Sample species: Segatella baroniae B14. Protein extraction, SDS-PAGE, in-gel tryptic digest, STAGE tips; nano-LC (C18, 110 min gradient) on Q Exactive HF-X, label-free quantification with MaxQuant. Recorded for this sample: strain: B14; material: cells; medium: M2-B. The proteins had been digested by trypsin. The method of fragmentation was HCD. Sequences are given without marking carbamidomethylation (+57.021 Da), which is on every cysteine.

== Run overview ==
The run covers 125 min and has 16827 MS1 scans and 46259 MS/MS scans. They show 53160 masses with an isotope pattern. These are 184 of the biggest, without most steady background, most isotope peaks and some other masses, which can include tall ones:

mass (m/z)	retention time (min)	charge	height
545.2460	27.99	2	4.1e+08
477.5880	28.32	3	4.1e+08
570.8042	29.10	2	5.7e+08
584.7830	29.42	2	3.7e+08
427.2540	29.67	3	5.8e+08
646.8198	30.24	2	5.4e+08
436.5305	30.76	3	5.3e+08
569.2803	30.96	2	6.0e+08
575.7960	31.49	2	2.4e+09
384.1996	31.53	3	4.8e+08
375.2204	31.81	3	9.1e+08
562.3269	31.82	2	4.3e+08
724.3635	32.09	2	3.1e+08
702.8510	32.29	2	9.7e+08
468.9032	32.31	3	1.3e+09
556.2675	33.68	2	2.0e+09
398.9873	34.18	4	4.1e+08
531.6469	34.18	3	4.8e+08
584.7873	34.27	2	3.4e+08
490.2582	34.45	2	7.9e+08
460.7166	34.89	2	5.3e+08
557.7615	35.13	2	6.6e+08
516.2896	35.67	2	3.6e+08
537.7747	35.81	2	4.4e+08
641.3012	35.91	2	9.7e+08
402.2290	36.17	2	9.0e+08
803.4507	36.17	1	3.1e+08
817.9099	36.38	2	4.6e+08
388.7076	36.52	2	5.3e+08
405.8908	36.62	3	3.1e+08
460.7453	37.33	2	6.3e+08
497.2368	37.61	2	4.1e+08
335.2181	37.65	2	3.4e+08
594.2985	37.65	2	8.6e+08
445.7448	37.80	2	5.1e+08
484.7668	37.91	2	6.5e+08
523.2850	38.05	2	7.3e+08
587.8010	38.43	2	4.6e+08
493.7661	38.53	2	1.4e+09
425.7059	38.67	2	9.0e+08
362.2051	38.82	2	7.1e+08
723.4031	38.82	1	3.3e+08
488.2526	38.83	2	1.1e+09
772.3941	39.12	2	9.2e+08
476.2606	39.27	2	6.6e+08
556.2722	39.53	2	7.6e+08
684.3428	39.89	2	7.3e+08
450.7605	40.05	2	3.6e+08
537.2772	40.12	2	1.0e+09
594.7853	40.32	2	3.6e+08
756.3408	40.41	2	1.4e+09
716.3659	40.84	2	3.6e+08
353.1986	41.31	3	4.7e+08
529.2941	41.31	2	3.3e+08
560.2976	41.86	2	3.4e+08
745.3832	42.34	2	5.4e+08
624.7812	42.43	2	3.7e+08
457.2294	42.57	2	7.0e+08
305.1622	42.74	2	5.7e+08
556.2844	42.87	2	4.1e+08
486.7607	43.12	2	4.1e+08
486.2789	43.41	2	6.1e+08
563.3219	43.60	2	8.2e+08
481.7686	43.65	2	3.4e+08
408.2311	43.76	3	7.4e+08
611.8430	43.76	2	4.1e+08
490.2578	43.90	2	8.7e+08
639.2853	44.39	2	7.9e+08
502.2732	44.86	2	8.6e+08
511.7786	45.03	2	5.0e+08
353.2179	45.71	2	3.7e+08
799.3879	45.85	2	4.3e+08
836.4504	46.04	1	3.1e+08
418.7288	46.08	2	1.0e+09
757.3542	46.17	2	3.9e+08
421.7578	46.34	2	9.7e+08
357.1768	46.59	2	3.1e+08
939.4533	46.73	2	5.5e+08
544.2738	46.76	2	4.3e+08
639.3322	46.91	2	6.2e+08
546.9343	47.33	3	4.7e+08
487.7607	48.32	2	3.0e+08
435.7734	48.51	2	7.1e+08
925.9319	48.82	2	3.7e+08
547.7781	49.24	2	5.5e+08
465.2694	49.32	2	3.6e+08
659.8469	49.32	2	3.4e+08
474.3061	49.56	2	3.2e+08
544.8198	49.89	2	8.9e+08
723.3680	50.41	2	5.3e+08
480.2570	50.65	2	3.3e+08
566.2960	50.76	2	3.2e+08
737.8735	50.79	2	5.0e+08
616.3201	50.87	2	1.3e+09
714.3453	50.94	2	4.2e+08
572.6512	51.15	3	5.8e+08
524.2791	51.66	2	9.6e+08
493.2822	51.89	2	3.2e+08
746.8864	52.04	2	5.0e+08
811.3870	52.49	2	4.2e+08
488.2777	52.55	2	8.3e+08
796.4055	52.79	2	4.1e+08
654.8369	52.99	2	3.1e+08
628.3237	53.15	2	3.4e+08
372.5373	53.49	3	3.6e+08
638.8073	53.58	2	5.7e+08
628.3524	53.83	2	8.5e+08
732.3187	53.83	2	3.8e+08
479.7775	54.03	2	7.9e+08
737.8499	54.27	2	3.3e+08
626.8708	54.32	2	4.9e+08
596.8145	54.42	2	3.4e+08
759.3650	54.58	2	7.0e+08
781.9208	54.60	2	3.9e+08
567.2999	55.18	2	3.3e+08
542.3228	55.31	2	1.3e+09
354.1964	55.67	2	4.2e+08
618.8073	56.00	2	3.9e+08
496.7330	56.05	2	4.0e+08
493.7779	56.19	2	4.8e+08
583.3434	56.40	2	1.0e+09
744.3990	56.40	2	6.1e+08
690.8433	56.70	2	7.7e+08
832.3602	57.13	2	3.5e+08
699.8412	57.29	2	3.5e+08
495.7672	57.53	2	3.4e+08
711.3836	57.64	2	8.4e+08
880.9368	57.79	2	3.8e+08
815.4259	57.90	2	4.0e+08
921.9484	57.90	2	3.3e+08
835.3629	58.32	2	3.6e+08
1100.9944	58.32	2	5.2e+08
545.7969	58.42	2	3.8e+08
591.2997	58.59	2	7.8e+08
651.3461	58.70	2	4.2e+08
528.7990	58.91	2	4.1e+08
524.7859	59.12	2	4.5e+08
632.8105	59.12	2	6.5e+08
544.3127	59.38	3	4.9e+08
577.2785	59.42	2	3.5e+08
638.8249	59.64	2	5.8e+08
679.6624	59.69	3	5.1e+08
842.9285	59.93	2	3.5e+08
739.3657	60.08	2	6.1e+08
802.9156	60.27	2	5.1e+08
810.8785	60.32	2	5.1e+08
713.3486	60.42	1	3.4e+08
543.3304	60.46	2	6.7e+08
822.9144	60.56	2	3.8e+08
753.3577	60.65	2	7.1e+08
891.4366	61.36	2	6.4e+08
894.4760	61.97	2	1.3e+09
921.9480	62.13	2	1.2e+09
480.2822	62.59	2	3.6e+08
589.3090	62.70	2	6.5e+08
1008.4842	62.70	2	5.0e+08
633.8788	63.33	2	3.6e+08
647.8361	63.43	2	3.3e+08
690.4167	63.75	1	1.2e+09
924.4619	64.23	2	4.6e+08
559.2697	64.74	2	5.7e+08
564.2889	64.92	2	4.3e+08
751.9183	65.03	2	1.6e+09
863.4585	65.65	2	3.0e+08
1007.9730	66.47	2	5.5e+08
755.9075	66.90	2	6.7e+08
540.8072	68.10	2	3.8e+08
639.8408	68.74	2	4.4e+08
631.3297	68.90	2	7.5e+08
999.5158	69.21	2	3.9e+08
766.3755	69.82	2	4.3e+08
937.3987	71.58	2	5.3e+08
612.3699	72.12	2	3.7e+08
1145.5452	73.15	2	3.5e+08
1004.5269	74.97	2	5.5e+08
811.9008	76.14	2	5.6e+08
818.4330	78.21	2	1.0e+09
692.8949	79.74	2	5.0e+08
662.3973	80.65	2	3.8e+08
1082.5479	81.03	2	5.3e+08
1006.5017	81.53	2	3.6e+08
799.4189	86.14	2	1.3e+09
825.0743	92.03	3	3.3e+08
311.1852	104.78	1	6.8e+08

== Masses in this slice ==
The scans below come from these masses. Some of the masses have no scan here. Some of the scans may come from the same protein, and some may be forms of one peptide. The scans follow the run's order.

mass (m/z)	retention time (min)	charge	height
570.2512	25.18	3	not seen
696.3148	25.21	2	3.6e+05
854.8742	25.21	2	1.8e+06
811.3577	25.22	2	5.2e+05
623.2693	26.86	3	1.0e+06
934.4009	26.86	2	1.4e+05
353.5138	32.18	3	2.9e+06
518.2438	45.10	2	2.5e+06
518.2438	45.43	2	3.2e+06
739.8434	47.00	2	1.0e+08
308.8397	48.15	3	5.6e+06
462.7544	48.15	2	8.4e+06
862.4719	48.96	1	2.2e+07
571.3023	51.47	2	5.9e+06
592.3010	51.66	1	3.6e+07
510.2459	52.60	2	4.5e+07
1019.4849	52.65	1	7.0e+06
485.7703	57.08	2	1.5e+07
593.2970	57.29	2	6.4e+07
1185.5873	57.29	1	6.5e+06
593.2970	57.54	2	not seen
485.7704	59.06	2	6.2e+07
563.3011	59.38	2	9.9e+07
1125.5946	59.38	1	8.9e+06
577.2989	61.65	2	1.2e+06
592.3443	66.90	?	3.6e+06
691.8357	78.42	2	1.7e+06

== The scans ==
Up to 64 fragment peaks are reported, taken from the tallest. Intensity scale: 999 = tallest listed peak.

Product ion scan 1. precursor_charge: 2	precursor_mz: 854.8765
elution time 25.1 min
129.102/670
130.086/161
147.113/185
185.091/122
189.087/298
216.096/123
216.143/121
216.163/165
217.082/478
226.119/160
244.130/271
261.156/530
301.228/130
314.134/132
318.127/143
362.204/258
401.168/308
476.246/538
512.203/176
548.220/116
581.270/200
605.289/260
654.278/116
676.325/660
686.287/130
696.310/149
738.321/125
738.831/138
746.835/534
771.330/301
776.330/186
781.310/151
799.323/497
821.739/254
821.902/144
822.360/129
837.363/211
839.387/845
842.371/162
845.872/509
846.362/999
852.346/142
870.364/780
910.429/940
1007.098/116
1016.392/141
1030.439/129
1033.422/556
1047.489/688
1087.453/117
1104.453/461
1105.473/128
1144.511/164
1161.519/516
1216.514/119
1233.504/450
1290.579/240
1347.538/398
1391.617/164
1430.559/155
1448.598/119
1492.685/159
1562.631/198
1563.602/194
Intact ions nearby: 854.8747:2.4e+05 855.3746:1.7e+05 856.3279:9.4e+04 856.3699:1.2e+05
Sequence: SETTENHAYAENTNK
Conf.: very strong
From: Outer membrane protein (PBR_0732, D8DT53, Segatella baroniae)
Assignments: y1 (147.113), y2 (261.156), y3 (362.204), y4 (476.246), y5 (605.289), y6 (676.325), y7 (839.387), y8 (910.429), y9 (1047.489), y10 (1161.519), y10^2+ (581.270), y11 (1290.579), y12 (1391.617), y12^2+ (696.310), y13 (1492.685), y13^2+ (746.835), b2 (217.082), b3 (318.127), b5 (548.220), b7 (799.323), b8 (870.364), b9 (1033.422), b10 (1104.453), b11 (1233.504), b12 (1347.538), b13 (1448.598), b14 (1562.631), y1-18 (129.102), y1-17 (130.086), y2-17 (244.130), y7-17 (822.360), y10-17 (1144.511), y13-17^2+ (738.321), b4-18 (401.168), b7-18 (781.310), b8-18 (852.346), b9-17 (1016.392), b13-18 (1430.559), a2 (189.087), a7 (771.330), precursor-18^2+ (845.872), precursor-17^2+ (846.362), internal-NT (216.096)

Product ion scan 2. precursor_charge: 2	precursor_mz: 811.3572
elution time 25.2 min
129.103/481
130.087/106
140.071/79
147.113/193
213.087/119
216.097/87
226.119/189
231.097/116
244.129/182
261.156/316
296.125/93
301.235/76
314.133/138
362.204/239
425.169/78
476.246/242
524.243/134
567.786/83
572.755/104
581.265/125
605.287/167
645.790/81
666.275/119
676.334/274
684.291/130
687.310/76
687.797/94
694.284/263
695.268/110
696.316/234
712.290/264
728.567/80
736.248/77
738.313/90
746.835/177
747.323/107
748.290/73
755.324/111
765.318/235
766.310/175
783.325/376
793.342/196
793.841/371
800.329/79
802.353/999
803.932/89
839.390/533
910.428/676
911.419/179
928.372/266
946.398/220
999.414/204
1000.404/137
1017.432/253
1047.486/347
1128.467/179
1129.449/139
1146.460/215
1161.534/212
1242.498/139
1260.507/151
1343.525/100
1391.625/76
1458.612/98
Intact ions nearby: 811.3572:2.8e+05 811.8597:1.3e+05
Against scan 1, the neutral mass is about 87.04 Da lighter. The two peak together, so the shorter may have broken off the longer in the ion source. The peaks in common include that scan's y7, y8, y9, y10, y10^2+, y12, y12^2+ and y13^2+. Shifted by that mass: that scan's b7 to 712.290 (b6 here), b8 to 783.325 (b7 here), b9 to 946.398 (b8 here), b10 to 1017.432 (b9 here), b11 to 1146.460 (b10 here).
Sequence: ETTENHAYAENTNK
Conf.: very strong
From: Outer membrane protein (PBR_0732, D8DT53, Segatella baroniae)
Assignments: y1 (147.113), y2 (261.156), y3 (362.204), y4 (476.246), y5 (605.287), y6 (676.334), y7 (839.390), y8 (910.428), y9 (1047.486), y9^2+ (524.243), y10 (1161.534), y10^2+ (581.265), y11^2+ (645.790), y12 (1391.625), y12^2+ (696.316), y13^2+ (746.835), b2 (231.097), b6 (712.290), b7 (783.325), b8 (946.398), b9 (1017.432), b10 (1146.460), b11 (1260.507), b13^2+ (738.313), y1-18 (129.103), y1-17 (130.087), y2-17 (244.129), y10-17^2+ (572.755), y12-18^2+ (687.310), y12-17^2+ (687.797), b2-18 (213.087), b3-18 (314.133), b6-18 (694.284), b6-17 (695.268), b7-18 (765.318), b7-17 (766.310), b8-18 (928.372), b9-18 (999.414), b9-17 (1000.404), b10-18 (1128.467), b10-17 (1129.449), b11-18 (1242.498), b12-18 (1343.525), a6 (684.291), precursor-18^2+ (802.353), internal-NT (216.097)

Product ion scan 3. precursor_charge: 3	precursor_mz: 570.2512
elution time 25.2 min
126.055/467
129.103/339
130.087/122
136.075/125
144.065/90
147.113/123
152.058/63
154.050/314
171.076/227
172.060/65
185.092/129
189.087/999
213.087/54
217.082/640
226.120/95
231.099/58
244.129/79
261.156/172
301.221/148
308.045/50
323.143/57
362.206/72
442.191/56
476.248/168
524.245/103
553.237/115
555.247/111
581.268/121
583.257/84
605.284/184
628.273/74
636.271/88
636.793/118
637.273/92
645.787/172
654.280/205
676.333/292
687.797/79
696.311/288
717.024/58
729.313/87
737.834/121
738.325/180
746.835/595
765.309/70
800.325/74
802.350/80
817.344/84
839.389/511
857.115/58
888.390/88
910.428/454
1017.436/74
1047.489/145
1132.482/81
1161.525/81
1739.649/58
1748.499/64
Same neutral mass as scan 1, in a different charge state and at about the same time. Shared peaks include that scan's y6, y7, y8, y9, y10, y10^2+, y12^2+ and y13^2+.
Sequence: SETTENHAYAENTNK
Conf.: very strong
From: Outer membrane protein (PBR_0732, D8DT53, Segatella baroniae)
Assignments: y1 (147.113), y2 (261.156), y3 (362.206), y4 (476.248), y5 (605.284), y6 (676.333), y7 (839.389), y8 (910.428), y9 (1047.489), y9^2+ (524.245), y10 (1161.525), y10^2+ (581.268), y11^2+ (645.787), y12^2+ (696.311), y13^2+ (746.835), b2 (217.082), y1-18 (129.103), y1-17 (130.087), y2-17 (244.129), y11-17^2+ (637.273), y12-17^2+ (687.797), y13-18^2+ (737.834), y13-17^2+ (738.325), y14-18^2+ (802.350), a2 (189.087), internal-ET-18 (213.087), internal-ET (231.099), internal-NHA (323.143), immonium Y (136.075)

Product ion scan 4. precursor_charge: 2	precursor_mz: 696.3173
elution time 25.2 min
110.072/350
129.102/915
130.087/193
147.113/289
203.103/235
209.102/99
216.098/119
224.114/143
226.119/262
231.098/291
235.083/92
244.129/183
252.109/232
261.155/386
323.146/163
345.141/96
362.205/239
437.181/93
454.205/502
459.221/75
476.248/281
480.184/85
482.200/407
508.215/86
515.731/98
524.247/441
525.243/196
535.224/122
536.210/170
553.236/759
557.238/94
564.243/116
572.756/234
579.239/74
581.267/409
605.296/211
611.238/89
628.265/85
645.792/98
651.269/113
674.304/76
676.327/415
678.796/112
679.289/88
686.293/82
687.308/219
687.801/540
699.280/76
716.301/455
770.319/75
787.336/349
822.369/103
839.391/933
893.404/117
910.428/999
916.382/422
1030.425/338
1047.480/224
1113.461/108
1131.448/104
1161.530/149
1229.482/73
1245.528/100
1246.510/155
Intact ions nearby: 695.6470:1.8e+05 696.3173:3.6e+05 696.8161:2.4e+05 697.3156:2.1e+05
Compared with scan 2, this peptide measures about 230.08 Da lighter. The two peak together, so the shorter may have broken off the longer in the ion source. Shared peaks include scan 2's y6, y7, y8, y9, y9^2+, y10, y10^2+ and y11^2+. Moved by the same mass: scan 2's b6 to 482.200 (b4 here), b7 to 553.236 (b5 here), b9 to 787.336 (b7 here), b10 to 916.382 (b8 here), b11 to 1030.425 (b9 here).
Sequence: TENHAYAENTNK
Conf.: strong
From: Outer membrane protein (PBR_0732, D8DT53, Segatella baroniae)
Assignments: y1 (147.113), y2 (261.155), y3 (362.205), y4 (476.248), y5 (605.296), y6 (676.327), y7 (839.391), y8 (910.428), y9 (1047.480), y9^2+ (524.247), y10 (1161.530), y10^2+ (581.267), y11^2+ (645.792), b2 (231.098), b3 (345.141), b4 (482.200), b5 (553.236), b6 (716.301), b7 (787.336), b8 (916.382), b9 (1030.425), y1-18 (129.102), y1-17 (130.087), y2-17 (244.129), y4-17 (459.221), y7-17 (822.369), y8-17 (893.404), y9-17^2+ (515.731), y10-17^2+ (572.756), b5-18 (535.224), b5-17 (536.210), b6-17 (699.280), b7-17 (770.319), b10-18 (1113.461), b10-18^2+ (557.238), a2 (203.103), a4 (454.205), a5 (525.243), precursor-18^2+ (687.308), precursor-17^2+ (687.801), internal-HA (209.102), internal-NT (216.098), internal-NH-28 (224.114), internal-NH (252.109), internal-NHA (323.146), immonium H (110.072)

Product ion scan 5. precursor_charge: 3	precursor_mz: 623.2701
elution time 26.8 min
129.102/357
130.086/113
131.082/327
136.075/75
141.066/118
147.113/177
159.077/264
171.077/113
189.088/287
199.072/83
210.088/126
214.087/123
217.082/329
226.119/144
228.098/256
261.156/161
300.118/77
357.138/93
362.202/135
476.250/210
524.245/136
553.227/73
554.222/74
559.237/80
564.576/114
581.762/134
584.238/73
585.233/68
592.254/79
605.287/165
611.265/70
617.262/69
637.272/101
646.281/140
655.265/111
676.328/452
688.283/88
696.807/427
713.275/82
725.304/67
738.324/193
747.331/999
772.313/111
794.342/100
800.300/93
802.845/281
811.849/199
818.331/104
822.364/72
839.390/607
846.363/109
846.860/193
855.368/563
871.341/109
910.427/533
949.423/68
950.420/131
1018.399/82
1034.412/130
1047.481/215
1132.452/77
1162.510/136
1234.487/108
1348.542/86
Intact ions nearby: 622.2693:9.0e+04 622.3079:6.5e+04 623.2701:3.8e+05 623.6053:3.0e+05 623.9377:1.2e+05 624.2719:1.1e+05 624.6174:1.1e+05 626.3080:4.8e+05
Against scan 1, this peptide measures about 159.05 Da heavier. Recurring here: that scan's y2, y3, y4, y5, y6, y7, y8 and y9.
Sequence: GTSETTEN[+0.9840]HAYAENTNK
Conf.: very strong
From: Outer membrane protein (PBR_0732, D8DT53, Segatella baroniae)
Assignments: y1 (147.113), y2 (261.156), y2^2+ (131.082), y3 (362.202), y4 (476.250), y5 (605.287), y6 (676.328), y7 (839.390), y8 (910.427), y9 (1047.481), y9^2+ (524.245), y10 (1162.510), y10^2+ (581.762), y11^2+ (646.281), y12^2+ (696.807), y13^2+ (747.331), y14^2+ (811.849), y15^2+ (855.368), b2 (159.077), y1-18 (129.102), y1-17 (130.086), y7-17 (822.364), y11-18^2+ (637.272), y13-18^2+ (738.324), y14-18^2+ (802.845), y15-18^2+ (846.363), y15-17^2+ (846.860), b2-18 (141.066), b3-18 (228.098), b4-18 (357.138), b6-18 (559.237), b7-18 (688.283), precursor-18^3+ (617.262), internal-TS-18 (171.077), internal-TS (189.088), internal-SE-18 (199.072), internal-SE (217.082), immonium Y (136.075)

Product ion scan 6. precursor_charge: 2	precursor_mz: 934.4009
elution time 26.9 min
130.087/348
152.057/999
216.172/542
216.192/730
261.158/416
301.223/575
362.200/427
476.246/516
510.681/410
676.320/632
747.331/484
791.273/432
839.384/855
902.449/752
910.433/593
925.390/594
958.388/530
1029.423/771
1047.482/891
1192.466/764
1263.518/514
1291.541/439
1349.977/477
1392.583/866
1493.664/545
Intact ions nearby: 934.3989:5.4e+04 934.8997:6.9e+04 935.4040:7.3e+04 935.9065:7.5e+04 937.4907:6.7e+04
The same neutral mass as scan 5, in a different charge state and at about the same time. Recurring here: that scan's y2, y3, y4, y6, y7, y8, y9 and y13^2+.
Sequence: GTSETTEN[+0.9840]HAYAENTNK
Conf.: strong
From: Outer membrane protein (PBR_0732, D8DT53, Segatella baroniae)
Assignments: y2 (261.158), y3 (362.200), y4 (476.246), y6 (676.320), y7 (839.384), y8 (910.433), y9 (1047.482), y11 (1291.541), y12 (1392.583), y13 (1493.664), y13^2+ (747.331), b9 (958.388), b10 (1029.423), b11 (1192.466), b12 (1263.518), y1-17 (130.087), precursor-18^2+ (925.390)

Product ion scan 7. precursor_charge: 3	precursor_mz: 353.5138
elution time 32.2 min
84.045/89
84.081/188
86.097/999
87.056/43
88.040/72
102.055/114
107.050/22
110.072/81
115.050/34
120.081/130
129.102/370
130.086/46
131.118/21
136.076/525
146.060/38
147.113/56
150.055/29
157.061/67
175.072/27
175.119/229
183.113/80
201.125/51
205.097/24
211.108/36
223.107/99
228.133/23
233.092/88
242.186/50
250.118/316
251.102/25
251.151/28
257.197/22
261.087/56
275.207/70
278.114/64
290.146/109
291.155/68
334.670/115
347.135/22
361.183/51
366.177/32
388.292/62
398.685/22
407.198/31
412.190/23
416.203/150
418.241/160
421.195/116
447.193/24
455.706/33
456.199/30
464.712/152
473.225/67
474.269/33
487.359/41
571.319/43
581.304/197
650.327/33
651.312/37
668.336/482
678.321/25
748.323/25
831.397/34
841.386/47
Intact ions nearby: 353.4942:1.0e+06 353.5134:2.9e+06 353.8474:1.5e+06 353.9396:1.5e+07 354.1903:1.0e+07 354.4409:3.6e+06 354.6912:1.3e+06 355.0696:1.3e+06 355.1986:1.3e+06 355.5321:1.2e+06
Sequence: LNYSYKDR
Conf.: very strong
From: Outer membrane protein (PBR_0732, D8DT53, Segatella baroniae)
Assignments: y1 (175.119), y2 (290.146), y3 (418.241), y4 (581.304), y4^2+ (291.155), y5 (668.336), y5^2+ (334.670), y6 (831.397), y6^2+ (416.203), y7^2+ (473.225), b2 (228.133), y5-18 (650.327), y5-17 (651.312), y6-18^2+ (407.198), y7-17^2+ (464.712), b2-17 (211.108), internal-YS-28 (223.107), internal-YS-18 (233.092), internal-NY-28 (250.118), internal-YS (251.102), internal-NY (278.114), immonium K-17 (84.081), immonium L/I (86.097), immonium N (87.056), immonium D (88.040), immonium Y (136.076)

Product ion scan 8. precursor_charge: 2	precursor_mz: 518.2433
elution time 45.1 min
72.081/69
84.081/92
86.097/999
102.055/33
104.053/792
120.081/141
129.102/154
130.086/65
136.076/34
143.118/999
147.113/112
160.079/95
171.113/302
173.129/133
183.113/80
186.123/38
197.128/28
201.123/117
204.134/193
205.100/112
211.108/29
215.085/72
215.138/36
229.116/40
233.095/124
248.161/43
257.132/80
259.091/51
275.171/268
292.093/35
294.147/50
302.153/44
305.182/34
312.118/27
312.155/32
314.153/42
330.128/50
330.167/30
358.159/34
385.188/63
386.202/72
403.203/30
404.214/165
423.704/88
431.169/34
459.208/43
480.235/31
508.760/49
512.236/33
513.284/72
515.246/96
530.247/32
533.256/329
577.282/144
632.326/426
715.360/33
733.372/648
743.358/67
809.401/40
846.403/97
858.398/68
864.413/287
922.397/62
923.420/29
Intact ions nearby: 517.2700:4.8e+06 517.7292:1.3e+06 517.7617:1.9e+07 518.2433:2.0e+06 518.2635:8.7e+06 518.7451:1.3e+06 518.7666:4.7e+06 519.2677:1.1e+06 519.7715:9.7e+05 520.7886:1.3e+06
Sequence: ISEEPWM[+15.9949]K
Conf.: very strong
From: Outer membrane protein (PBR_0732, D8DT53, Segatella baroniae)
Assignments: y1 (147.113), y2 (294.147), y4 (577.282), y7 (922.397), b2 (201.123), b3 (330.167), b4 (459.208), y1-18 (129.102), y1-17 (130.086), y4-64 (513.284), y7-64 (858.398), b2-18 (183.113), b3-18 (312.155), a2 (173.129), immonium K-17 (84.081), immonium L/I (86.097), immonium E (102.055), immonium M (104.053)
Probable co-eluting peptide: GLMTVEEAGK (2+), giving b2 (171.113), y2 (204.134), y3 (275.171), b3 (302.153), b4 (403.203), y4 (404.214), y5 (533.256), y6 (632.326), y7 (733.372), y8 (864.413)

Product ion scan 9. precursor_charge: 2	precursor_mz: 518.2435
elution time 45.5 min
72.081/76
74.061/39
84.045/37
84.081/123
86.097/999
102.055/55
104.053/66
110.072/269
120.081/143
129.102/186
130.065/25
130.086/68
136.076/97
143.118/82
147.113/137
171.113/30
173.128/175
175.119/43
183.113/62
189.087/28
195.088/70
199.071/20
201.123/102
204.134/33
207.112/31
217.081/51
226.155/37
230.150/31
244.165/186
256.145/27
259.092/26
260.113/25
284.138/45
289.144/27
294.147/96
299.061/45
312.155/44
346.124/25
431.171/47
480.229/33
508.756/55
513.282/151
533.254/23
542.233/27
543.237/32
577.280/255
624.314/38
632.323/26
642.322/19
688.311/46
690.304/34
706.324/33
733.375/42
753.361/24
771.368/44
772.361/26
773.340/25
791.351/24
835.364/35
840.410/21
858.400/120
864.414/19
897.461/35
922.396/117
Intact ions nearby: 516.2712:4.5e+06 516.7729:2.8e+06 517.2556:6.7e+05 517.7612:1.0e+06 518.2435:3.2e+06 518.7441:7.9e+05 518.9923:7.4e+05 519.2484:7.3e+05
The same precursor as scan 8 and at about the same time. The peaks in common include scan 8's b2, y1, y2, y4 and y7.
Sequence: ISEEPWM[+15.9949]K
Conf.: very strong
From: Outer membrane protein (PBR_0732, D8DT53, Segatella baroniae)
Assignments: y1 (147.113), y2 (294.147), y3 (480.229), y4 (577.280), y4^2+ (289.144), y5 (706.324), y6 (835.364), y7 (922.396), b2 (201.123), y1-18 (129.102), y1-17 (130.086), y2-64 (230.150), y4-64 (513.282), y5-64 (642.322), y5-18 (688.311), y6-64 (771.368), y7-64 (858.400), b2-18 (183.113), b3-18 (312.155), a2 (173.128), internal-SE-28 (189.087), internal-SE-18 (199.071), internal-SE (217.081), internal-PW-28 (256.145), internal-EE (259.092), internal-PW (284.138), internal-SEE (346.124), internal-PWM[+15.9949] (431.171), immonium E-18 (84.045), immonium K-17 (84.081), immonium L/I (86.097), immonium E (102.055), immonium M (104.053)
Probable co-eluting peptide: GLMTVEEAGK (2+), giving b2 (171.113), y2 (204.134), y5 (533.254), y6 (632.323), y7 (733.375), y8 (864.414)

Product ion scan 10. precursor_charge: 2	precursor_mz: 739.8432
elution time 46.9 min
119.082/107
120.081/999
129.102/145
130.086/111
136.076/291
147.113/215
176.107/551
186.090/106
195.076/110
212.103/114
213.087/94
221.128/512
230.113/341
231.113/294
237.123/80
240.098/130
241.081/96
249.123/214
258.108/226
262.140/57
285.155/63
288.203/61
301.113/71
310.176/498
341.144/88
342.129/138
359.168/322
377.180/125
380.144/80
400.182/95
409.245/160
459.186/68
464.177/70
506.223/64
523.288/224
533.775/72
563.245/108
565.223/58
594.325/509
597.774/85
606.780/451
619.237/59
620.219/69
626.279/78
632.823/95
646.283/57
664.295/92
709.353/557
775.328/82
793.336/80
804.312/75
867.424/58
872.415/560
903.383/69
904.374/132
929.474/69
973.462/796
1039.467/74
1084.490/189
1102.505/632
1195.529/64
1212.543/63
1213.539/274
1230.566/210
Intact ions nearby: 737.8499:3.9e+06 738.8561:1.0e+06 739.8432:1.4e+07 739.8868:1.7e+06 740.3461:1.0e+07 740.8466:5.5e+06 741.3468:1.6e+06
Sequence: FTQETYDANVYK
Conf.: very strong
From: Outer membrane protein (PBR_0732, D8DT53, Segatella baroniae)
Assignments: y1 (147.113), y2 (310.176), y3 (409.245), y4 (523.288), y5 (594.325), y6 (709.353), y7 (872.415), y8 (973.462), y9 (1102.505), y10 (1230.566), b2 (249.123), b3 (377.180), b4 (506.223), y1-18 (129.102), y1-17 (130.086), y9-18 (1084.490), y10-18 (1212.543), y10-17 (1213.539), y10-18^2+ (606.780), b2-18 (231.113), b3-18 (359.168), a2 (221.128), internal-TQ-18 (212.103), internal-TQ (230.113), internal-QE-18 (240.098), internal-QE (258.108), internal-ANV (285.155), internal-DAN (301.113), internal-TYD (380.144), internal-DANV (400.182), internal-YDAN (464.177), immonium F (120.081), immonium Y (136.076)

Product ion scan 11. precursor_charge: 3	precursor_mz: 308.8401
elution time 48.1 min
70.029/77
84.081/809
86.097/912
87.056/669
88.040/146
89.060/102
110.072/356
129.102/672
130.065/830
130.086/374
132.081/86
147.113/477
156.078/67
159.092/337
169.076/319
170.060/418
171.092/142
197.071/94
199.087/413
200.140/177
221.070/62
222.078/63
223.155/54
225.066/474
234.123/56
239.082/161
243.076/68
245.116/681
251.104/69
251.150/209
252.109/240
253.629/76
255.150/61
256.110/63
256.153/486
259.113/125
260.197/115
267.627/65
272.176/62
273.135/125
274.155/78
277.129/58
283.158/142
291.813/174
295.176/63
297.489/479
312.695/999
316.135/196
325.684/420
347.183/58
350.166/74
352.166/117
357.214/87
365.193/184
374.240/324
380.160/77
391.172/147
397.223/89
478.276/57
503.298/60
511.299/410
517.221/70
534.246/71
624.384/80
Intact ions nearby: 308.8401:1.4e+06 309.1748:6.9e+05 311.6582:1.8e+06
Sequence: NWLHNLK
Conf.: very strong
From: Outer membrane protein (PBR_0732, D8DT53, Segatella baroniae)
Assignments: y1 (147.113), y2 (260.197), y3 (374.240), y4 (511.299), y4^2+ (256.153), y5 (624.384), y5^2+ (312.695), y1-18 (129.102), y1-17 (130.086), y3-17 (357.214), y6-17^2+ (397.223), b4-17 (534.246), b4-17^2+ (267.627), a1 (87.056), a2 (273.135), internal-LHN (365.193), internal-LHNL (478.276), immonium K-17 (84.081), immonium L/I (86.097), immonium H (110.072), immonium W (159.092)

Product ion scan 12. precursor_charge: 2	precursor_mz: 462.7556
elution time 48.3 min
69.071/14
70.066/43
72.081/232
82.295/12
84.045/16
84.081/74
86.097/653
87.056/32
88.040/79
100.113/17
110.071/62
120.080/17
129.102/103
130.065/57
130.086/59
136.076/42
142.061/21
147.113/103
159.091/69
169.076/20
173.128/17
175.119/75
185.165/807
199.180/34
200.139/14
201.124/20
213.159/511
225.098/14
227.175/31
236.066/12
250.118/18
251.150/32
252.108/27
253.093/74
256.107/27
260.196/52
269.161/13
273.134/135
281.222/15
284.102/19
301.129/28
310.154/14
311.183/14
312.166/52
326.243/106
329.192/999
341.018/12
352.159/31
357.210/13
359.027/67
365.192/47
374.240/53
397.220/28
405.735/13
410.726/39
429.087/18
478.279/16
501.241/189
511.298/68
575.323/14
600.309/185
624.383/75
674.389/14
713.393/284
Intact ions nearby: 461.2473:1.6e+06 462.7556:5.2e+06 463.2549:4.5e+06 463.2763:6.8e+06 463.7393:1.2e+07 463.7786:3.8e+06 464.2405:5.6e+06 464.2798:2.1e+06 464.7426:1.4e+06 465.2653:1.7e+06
Same neutral mass as scan 11, at another charge and at about the same time. Recurring here: scan 11's y1, y2, y3, y4 and y5.
Sequence: NWLHNLK
Conf.: very strong
From: Outer membrane protein (PBR_0732, D8DT53, Segatella baroniae)
Assignments: y1 (147.113), y2 (260.196), y3 (374.240), y4 (511.298), y5 (624.383), y6^2+ (405.735), b2 (301.129), y1-18 (129.102), y1-17 (130.086), y3-17 (357.210), y6-17^2+ (397.220), b2-17 (284.102), a1 (87.056), a2 (273.134), internal-LHN (365.192), internal-LHNL (478.279), immonium K-17 (84.081), immonium L/I (86.097), immonium H (110.071), immonium W (159.091)
Probable co-eluting peptide: VILVGDPGR (2+), giving y1 (175.119), b2 (213.159), b3 (326.243), y3 (329.192), y5 (501.241), y6 (600.309), y7 (713.393)

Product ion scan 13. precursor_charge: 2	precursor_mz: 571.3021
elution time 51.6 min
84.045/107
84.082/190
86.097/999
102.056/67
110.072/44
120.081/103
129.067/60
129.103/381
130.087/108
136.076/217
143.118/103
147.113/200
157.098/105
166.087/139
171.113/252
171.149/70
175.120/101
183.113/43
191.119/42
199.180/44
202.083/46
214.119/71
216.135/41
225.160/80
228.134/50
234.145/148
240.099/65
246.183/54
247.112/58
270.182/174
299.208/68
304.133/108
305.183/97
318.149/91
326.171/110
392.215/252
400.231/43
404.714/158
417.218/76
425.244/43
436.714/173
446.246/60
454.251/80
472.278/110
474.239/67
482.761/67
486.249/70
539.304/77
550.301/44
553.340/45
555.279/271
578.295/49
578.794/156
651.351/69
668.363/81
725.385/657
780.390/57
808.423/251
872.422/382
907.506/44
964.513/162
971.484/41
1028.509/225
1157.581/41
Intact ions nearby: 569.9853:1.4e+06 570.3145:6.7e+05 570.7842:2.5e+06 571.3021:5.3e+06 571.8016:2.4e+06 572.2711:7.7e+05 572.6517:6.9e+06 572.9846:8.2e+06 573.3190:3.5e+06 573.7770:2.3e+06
Sequence: IGVM[+15.9949]GLYSASK
Conf.: very strong
From: Outer membrane protein (PBR_0732, D8DT53, Segatella baroniae)
Assignments: y1 (147.113), y2 (234.145), y3 (305.183), y4 (392.215), y5 (555.279), y6 (668.363), y7 (725.385), y8 (872.422), y8^2+ (436.714), y9 (971.484), y9^2+ (486.249), y10 (1028.509), b2 (171.113), b3 (270.182), b4 (417.218), b5 (474.239), y1-18 (129.103), y1-17 (130.087), y2-18 (216.135), y6-17^2+ (326.171), y8-64 (808.423), y8-64^2+ (404.714), y9-64^2+ (454.251), y10-64 (964.513), a2 (143.118), a5 (446.246), precursor-64^2+ (539.304), internal-GV (157.098), internal-VM[+15.9949] (247.112), internal-GVM[+15.9949] (304.133), internal-M[+15.9949]GL (318.149), immonium K-17 (84.082), immonium L/I (86.097), immonium Y (136.076)

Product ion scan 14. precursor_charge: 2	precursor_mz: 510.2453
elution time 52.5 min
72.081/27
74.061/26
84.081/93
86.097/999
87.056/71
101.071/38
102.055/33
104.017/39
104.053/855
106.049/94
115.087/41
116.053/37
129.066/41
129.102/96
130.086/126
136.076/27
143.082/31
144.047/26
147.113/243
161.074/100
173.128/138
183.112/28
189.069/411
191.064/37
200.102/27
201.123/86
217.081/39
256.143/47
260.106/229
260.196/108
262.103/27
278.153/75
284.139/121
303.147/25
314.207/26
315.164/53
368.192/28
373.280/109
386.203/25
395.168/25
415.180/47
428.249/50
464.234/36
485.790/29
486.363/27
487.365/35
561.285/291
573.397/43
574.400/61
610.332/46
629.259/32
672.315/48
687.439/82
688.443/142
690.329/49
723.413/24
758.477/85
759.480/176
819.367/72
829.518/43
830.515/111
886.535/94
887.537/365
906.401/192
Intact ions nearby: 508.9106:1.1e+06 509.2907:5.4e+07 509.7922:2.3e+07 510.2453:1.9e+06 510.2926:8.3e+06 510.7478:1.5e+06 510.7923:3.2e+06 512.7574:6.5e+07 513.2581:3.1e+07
Relative to scan 8, the neutral mass is about 16.00 Da lighter. Recurring here: scan 8's b2 and y1. Moved by the same mass: scan 8's y2 to 278.153, y4 to 561.285, y7 to 906.401.
Sequence: ISEEPWMK
Conf.: very strong
From: Outer membrane protein (PBR_0732, D8DT53, Segatella baroniae)
Assignments: y1 (147.113), y2 (278.153), y3 (464.234), y4 (561.285), y5 (690.329), y6 (819.367), y7 (906.401), b2 (201.123), y1-18 (129.102), y1-17 (130.086), y5-18 (672.315), b2-18 (183.112), a2 (173.128), internal-SE (217.081), internal-PW-28 (256.143), internal-PW (284.139), internal-PWM (415.180), immonium K-17 (84.081), immonium L/I (86.097), immonium E (102.055), immonium M (104.053)
Probable co-eluting peptide: MGAANSILIK (2+), giving b2 (189.069), b3 (260.106), y2 (260.196), y3 (373.280), y4 (486.363), y5 (573.397), y6 (687.439), y7 (758.477), y8 (829.518), y9 (886.535)

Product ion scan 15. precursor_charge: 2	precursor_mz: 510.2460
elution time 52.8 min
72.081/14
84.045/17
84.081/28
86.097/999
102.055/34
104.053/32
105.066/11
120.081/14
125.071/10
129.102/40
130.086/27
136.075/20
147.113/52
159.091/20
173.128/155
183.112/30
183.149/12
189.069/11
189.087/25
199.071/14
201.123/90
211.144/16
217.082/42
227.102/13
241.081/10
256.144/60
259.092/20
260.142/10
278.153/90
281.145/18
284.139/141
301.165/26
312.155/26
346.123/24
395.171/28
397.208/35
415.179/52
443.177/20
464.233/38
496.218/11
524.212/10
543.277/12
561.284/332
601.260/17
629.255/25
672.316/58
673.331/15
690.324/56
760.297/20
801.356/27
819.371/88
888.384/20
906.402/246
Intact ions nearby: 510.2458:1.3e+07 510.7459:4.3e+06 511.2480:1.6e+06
Same precursor as scan 14 and at about the same time. Recurring here: that scan's b2, y1, y2, y3, y4, y5, y6 and y7.
Sequence: ISEEPWMK
Conf.: very strong
From: Outer membrane protein (PBR_0732, D8DT53, Segatella baroniae)
Assignments: y1 (147.113), y2 (278.153), y3 (464.233), y4 (561.284), y4^2+ (281.145), y5 (690.324), y6 (819.371), y7 (906.402), b2 (201.123), y1-18 (129.102), y1-17 (130.086), y2-18 (260.142), y4-18 (543.277), y5-18 (672.316), y6-18 (801.356), y7-18 (888.384), b2-18 (183.112), b3-18 (312.155), a2 (173.128), internal-SE-28 (189.087), internal-SE-18 (199.071), internal-SE (217.082), internal-EP (227.102), internal-EE-18 (241.081), internal-PW-28 (256.144), internal-EE (259.092), internal-PW (284.139), internal-SEE (346.123), internal-PWM (415.179), internal-SEEP (443.177), immonium E-18 (84.045), immonium K-17 (84.081), immonium L/I (86.097), immonium E (102.055), immonium M (104.053), immonium W (159.091)

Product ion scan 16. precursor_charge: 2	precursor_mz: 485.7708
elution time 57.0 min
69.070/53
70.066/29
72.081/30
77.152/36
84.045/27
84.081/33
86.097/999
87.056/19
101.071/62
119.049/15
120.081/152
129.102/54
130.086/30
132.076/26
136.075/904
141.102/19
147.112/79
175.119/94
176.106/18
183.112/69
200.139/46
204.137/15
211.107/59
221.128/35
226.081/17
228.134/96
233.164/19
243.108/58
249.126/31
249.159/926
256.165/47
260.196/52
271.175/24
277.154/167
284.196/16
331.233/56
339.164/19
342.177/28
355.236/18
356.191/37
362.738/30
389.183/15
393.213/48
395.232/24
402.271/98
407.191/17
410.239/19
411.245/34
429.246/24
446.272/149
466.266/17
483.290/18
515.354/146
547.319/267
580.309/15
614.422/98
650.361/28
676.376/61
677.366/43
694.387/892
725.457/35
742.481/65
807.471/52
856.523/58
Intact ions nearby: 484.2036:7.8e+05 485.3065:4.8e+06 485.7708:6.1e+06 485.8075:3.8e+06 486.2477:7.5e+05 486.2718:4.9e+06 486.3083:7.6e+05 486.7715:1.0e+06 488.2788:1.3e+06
Sequence: YLFTGTIR
Conf.: weak
Could also be: YIFTGTIR [weak]
The I/L forms fit the peaks equally well.
From: Outer membrane protein (PBR_0732, D8DT53, Segatella baroniae)
Assignments for the first candidate: y1 (175.119), y4 (446.272), y5 (547.319), y6 (694.387), y7 (807.471), b2 (277.154), y2-17 (271.175), y4-17 (429.246), y6-18 (676.376), y6-17 (677.366), y7-18^2+ (395.232), a2 (249.159), internal-FTGT (407.191), immonium L/I (86.097), immonium F (120.081), immonium Y (136.075)
Probable co-eluting peptide: INQVLAALK (2+), giving y1 (147.112), b2 (228.134), y2 (260.196), y3 (331.233), b3 (356.191), y4 (402.271), y5 (515.354), y6 (614.422), y7 (742.481), y8 (856.523)

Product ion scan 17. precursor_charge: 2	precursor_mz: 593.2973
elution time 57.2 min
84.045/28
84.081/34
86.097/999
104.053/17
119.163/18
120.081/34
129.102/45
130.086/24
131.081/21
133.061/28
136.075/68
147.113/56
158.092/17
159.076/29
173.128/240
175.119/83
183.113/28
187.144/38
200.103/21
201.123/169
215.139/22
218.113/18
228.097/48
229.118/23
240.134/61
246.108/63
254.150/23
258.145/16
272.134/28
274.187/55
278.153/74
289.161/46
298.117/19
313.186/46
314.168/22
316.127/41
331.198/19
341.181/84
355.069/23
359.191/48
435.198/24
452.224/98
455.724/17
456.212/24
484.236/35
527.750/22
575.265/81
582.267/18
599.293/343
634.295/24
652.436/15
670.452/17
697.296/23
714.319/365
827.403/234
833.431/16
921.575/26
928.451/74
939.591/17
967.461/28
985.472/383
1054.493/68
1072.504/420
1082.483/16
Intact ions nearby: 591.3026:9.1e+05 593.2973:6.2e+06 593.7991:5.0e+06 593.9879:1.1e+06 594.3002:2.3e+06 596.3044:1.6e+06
Sequence: ISGTLDFYNR
Conf.: very strong
From: Outer membrane protein (PBR_0732, D8DT53, Segatella baroniae)
Assignments: y1 (175.119), y2 (289.161), y3 (452.224), y4 (599.293), y5 (714.319), y6 (827.403), y7 (928.451), y8 (985.472), y9 (1072.504), b2 (201.123), b3 (258.145), b4 (359.191), y1-17 (158.092), y2-17 (272.134), y3-17 (435.198), y4-17 (582.267), y5-17 (697.296), y7-18^2+ (455.724), y7-17^2+ (456.212), y8-18 (967.461), y8-18^2+ (484.236), y9-18 (1054.493), y9-18^2+ (527.750), b2-18 (183.113), b3-18 (240.134), b4-18 (341.181), a2 (173.128), a4 (331.198), internal-GT-28 (131.081), internal-GT (159.076), internal-TL-28 (187.144), internal-TL (215.139), internal-SGT-18 (228.097), internal-LD (229.118), internal-SGT (246.108), immonium L/I (86.097), immonium F (120.081), immonium Y (136.075)

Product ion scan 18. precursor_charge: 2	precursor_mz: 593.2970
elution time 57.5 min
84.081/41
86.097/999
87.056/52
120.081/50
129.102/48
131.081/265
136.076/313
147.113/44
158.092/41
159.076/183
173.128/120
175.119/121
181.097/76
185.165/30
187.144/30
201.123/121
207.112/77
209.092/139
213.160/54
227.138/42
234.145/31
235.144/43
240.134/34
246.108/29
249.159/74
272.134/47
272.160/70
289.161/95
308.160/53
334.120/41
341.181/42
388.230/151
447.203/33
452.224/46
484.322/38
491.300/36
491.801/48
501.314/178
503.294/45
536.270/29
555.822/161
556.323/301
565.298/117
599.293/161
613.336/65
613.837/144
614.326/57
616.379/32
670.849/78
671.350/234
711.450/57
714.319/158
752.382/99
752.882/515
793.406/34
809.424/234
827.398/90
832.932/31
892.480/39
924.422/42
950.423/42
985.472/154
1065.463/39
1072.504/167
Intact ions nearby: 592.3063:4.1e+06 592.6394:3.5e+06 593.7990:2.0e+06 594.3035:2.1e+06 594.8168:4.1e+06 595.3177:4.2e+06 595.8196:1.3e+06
Same precursor as scan 17 and at about the same time. Shared peaks include that scan's y1, y2, y3, y4, y5, y6, y8 and y9.
Sequence: ISGTLDFYNR
Conf.: very strong
From: Outer membrane protein (PBR_0732, D8DT53, Segatella baroniae)
Assignments: y1 (175.119), y2 (289.161), y3 (452.224), y4 (599.293), y5 (714.319), y6 (827.398), y8 (985.472), y9 (1072.504), b2 (201.123), y1-17 (158.092), y2-17 (272.134), b3-18 (240.134), b4-18 (341.181), a2 (173.128), internal-SGT (246.108), immonium L/I (86.097), immonium N (87.056), immonium F (120.081), immonium Y (136.076)
Probable co-eluting peptide: SALYDDERNPLIVGGR (3+), giving b2 (159.076), b3 (272.160), y4 (388.230), y5 (501.314), y7 (711.450), b8 (950.423)

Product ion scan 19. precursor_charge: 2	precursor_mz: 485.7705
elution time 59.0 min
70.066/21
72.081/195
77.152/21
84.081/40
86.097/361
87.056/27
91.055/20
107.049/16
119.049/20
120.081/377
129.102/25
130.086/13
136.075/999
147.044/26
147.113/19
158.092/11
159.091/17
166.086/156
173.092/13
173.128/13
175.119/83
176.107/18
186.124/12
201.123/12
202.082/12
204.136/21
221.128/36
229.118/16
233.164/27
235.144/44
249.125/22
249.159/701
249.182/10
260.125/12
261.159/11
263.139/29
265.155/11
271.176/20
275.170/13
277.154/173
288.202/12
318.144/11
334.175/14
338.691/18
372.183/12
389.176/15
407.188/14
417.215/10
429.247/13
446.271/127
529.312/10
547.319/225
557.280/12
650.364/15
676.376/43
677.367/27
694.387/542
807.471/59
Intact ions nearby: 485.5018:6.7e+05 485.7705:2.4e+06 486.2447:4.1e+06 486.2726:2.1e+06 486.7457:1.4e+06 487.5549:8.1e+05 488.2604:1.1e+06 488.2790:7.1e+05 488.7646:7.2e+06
Sequence: YLFTGTIR
Conf.: weak
Could also be: YIFTGTIR [weak]
The I/L forms fit the peaks equally well.
From: Outer membrane protein (PBR_0732, D8DT53, Segatella baroniae)
Assignments for the first candidate: y1 (175.119), y2 (288.202), y4 (446.271), y5 (547.319), y6 (694.387), y7 (807.471), b2 (277.154), y1-17 (158.092), y2-17 (271.176), y4-17 (429.247), y5-18 (529.312), y5-18^2+ (265.155), y6-18 (676.376), y6-17 (677.367), y6-18^2+ (338.691), a2 (249.159), internal-FT-28 (221.128), internal-LF-28 (233.164), internal-FT (249.125), internal-TGT (260.125), internal-LF (261.159), immonium L/I (86.097), immonium F (120.081), immonium Y (136.075)

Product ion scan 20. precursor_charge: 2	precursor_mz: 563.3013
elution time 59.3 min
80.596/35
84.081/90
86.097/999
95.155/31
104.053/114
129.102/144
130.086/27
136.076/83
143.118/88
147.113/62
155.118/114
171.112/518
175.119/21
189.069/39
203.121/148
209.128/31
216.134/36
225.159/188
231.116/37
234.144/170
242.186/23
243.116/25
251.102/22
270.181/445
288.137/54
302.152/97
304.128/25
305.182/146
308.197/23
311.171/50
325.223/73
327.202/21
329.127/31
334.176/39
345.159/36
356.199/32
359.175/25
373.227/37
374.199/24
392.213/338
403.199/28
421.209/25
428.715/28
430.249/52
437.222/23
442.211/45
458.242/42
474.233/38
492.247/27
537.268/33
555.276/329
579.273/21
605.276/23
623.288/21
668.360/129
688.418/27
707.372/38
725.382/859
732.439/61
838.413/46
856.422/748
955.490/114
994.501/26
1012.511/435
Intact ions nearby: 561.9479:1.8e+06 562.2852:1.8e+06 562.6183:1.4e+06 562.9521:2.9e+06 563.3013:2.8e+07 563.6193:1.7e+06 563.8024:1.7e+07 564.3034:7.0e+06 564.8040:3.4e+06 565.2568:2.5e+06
Against scan 13, this peptide measures about 16.00 Da lighter. Shared peaks include scan 13's b3, y1, y2, y3, y4, y5, y6 and y7. Shifted by that mass, divided by the ion's charge: that scan's b5 to 458.242, y8 to 856.422, y8^2+ to 428.715, y9 to 955.490, y10 to 1012.511.
Sequence: IGVMGLYSASK
Conf.: very strong
From: Outer membrane protein (PBR_0732, D8DT53, Segatella baroniae)
Assignments: y1 (147.113), y2 (234.144), y3 (305.182), y4 (392.213), y5 (555.276), y6 (668.360), y7 (725.382), y8 (856.422), y8^2+ (428.715), y9 (955.490), y10 (1012.511), b2 (171.112), b3 (270.181), b5 (458.242), y1-18 (129.102), y1-17 (130.086), y2-18 (216.134), y4-18 (374.199), y5-18 (537.268), y7-18 (707.372), y8-18 (838.413), y10-18 (994.501), a2 (143.118), a3 (242.186), a5 (430.249), internal-MG (189.069), internal-VM-28 (203.121), internal-VM (231.116), internal-YS (251.102), internal-GVM (288.137), internal-MGL (302.152), internal-GLY (334.176), internal-GVMG (345.159), internal-GLYS (421.209), immonium K-17 (84.081), immonium L/I (86.097), immonium M (104.053), immonium Y (136.076)

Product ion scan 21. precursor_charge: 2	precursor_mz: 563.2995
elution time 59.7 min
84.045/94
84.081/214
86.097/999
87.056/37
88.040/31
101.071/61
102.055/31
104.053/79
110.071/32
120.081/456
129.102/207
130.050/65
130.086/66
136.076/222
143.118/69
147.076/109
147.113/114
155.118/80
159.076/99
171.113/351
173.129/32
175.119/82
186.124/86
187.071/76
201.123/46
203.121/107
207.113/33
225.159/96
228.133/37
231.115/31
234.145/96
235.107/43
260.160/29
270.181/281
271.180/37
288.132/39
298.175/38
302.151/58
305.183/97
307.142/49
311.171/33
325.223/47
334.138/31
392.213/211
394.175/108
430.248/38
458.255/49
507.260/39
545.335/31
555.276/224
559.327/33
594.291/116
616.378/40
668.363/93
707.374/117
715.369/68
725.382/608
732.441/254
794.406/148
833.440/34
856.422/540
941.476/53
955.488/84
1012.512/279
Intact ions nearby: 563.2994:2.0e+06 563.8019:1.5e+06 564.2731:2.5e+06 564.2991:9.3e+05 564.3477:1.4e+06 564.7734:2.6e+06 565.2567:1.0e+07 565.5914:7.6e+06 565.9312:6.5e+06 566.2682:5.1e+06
The same precursor as scan 20 and at about the same time. The peaks in common include that scan's y3, y4, y5, y6, y7, y8, y9 and y10.
Sequence: IGVMGLYSASK
Conf.: very strong
From: Outer membrane protein (PBR_0732, D8DT53, Segatella baroniae)
Assignments: y1 (147.113), y2 (234.145), y3 (305.183), y4 (392.213), y5 (555.276), y6 (668.363), y7 (725.382), y8 (856.422), y9 (955.488), y10 (1012.512), b2 (171.113), b3 (270.181), y1-18 (129.102), y1-17 (130.086), y7-18 (707.374), a2 (143.118), internal-SA (159.076), internal-VM-28 (203.121), internal-VM (231.115), internal-MGL (302.151), immonium K-17 (84.081), immonium L/I (86.097), immonium M (104.053), immonium Y (136.076)

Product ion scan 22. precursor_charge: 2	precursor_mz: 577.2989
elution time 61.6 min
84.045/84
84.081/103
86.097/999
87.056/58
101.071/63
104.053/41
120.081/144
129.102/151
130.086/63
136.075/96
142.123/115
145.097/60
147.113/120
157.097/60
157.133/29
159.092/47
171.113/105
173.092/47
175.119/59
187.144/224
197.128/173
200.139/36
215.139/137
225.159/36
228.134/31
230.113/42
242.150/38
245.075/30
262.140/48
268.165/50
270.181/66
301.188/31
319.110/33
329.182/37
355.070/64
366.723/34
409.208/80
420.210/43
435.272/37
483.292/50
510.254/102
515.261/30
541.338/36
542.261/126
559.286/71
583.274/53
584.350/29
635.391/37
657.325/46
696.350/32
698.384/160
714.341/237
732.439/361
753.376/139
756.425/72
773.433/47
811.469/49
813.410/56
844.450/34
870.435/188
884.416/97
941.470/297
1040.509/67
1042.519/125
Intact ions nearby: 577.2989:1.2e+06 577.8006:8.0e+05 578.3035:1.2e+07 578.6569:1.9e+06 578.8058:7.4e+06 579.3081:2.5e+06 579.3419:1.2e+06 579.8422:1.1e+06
Relative to scan 20, the neutral mass is about 28.00 Da heavier. Recurring here: that scan's b2, b3 and y1. Moved by the same mass: scan 20's y2 to 262.140, y4 to 420.210, y5 to 583.274, y6 to 696.350, y7 to 753.376.
Sequence: IGVMGLYSAS[+27.9949]K
Conf.: strong
From: Outer membrane protein (PBR_0732, D8DT53, Segatella baroniae)
Assignments: y1 (147.113), y2 (262.140), y4 (420.210), y5 (583.274), y6 (696.350), y7 (753.376), y8 (884.416), y10 (1040.509), b2 (171.113), b3 (270.181), y1-18 (129.102), y1-17 (130.086), immonium K-17 (84.081), immonium L/I (86.097), immonium M (104.053), immonium Y (136.075)

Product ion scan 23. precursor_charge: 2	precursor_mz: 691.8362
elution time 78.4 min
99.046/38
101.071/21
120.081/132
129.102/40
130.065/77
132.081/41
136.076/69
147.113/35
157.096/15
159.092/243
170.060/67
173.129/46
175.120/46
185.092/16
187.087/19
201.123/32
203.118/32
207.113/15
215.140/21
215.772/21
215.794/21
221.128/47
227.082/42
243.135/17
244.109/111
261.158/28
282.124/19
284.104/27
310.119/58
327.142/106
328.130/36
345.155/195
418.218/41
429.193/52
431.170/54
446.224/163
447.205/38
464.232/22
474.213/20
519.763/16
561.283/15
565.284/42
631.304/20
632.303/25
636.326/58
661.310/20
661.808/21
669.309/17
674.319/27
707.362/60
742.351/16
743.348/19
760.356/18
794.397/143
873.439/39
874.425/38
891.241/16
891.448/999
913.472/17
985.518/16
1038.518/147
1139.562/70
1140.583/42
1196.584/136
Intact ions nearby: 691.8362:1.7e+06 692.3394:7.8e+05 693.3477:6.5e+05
Sequence: WGTFPSAAFGWR
Conf.: very strong
From: Outer membrane protein (PBR_0732, D8DT53, Segatella baroniae)
Assignments: y1 (175.120), y3 (418.218), y4 (565.284), y5 (636.326), y6 (707.362), y7 (794.397), y8 (891.448), y8^2+ (446.224), y9 (1038.518), y9^2+ (519.763), y10 (1139.562), y11 (1196.584), b2 (244.109), b3 (345.155), y8-18 (873.439), y8-17 (874.425), y10-18^2+ (561.283), b3-18 (327.142), b4-18 (474.213), internal-PS-28 (157.096), internal-PS (185.092), immonium F (120.081), immonium W (159.092)

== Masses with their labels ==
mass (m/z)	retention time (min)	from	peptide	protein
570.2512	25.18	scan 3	SETTENHAYAENTNK	Outer membrane protein (D8DT53)
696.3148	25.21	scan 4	TENHAYAENTNK	Outer membrane protein (D8DT53)
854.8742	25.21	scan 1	SETTENHAYAENTNK	Outer membrane protein (D8DT53)
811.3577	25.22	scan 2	ETTENHAYAENTNK	Outer membrane protein (D8DT53)
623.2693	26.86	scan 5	GTSETTEN[+0.9840]HAYAENTNK	Outer membrane protein (D8DT53)
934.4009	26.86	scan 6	GTSETTEN[+0.9840]HAYAENTNK	Outer membrane protein (D8DT53)
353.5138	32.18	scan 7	LNYSYKDR	Outer membrane protein (D8DT53)
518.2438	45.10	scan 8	ISEEPWM[+15.9949]K	Outer membrane protein (D8DT53)
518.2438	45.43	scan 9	ISEEPWM[+15.9949]K	Outer membrane protein (D8DT53)
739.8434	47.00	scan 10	FTQETYDANVYK	Outer membrane protein (D8DT53)
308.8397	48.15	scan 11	NWLHNLK	Outer membrane protein (D8DT53)
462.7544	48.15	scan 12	NWLHNLK	Outer membrane protein (D8DT53)
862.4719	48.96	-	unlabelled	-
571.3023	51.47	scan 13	IGVM[+15.9949]GLYSASK	Outer membrane protein (D8DT53)
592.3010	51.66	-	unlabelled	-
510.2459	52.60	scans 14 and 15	ISEEPWMK	Outer membrane protein (D8DT53)
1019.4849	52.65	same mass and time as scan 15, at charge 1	ISEEPWMK	Outer membrane protein (D8DT53)
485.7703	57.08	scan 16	YLFTGTIR (I or L uncertain)	Outer membrane protein (D8DT53)
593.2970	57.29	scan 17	ISGTLDFYNR	Outer membrane protein (D8DT53)
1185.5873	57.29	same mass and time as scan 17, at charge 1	ISGTLDFYNR	Outer membrane protein (D8DT53)
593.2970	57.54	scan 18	ISGTLDFYNR	Outer membrane protein (D8DT53)
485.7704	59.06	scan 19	YLFTGTIR (I or L uncertain)	Outer membrane protein (D8DT53)
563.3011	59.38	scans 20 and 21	IGVMGLYSASK	Outer membrane protein (D8DT53)
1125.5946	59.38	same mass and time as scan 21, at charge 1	IGVMGLYSASK	Outer membrane protein (D8DT53)
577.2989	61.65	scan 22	IGVMGLYSAS[+27.9949]K	Outer membrane protein (D8DT53)
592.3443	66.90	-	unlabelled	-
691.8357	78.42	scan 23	WGTFPSAAFGWR	Outer membrane protein (D8DT53)

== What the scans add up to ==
- Scans 1, 2, 3, 4, 5, 6, 7, 8, 9, 10, 11, 12, 13, 14, 15, 16, 17, 18, 19, 20, 21, 22 and 23: 12 peptides of Outer membrane protein (PBR_0732, D8DT53, Segatella baroniae). These scans cover residues 508-524, 544-566, 603-618, 631-650, 654-660 and 733-742 of its 1106 residues.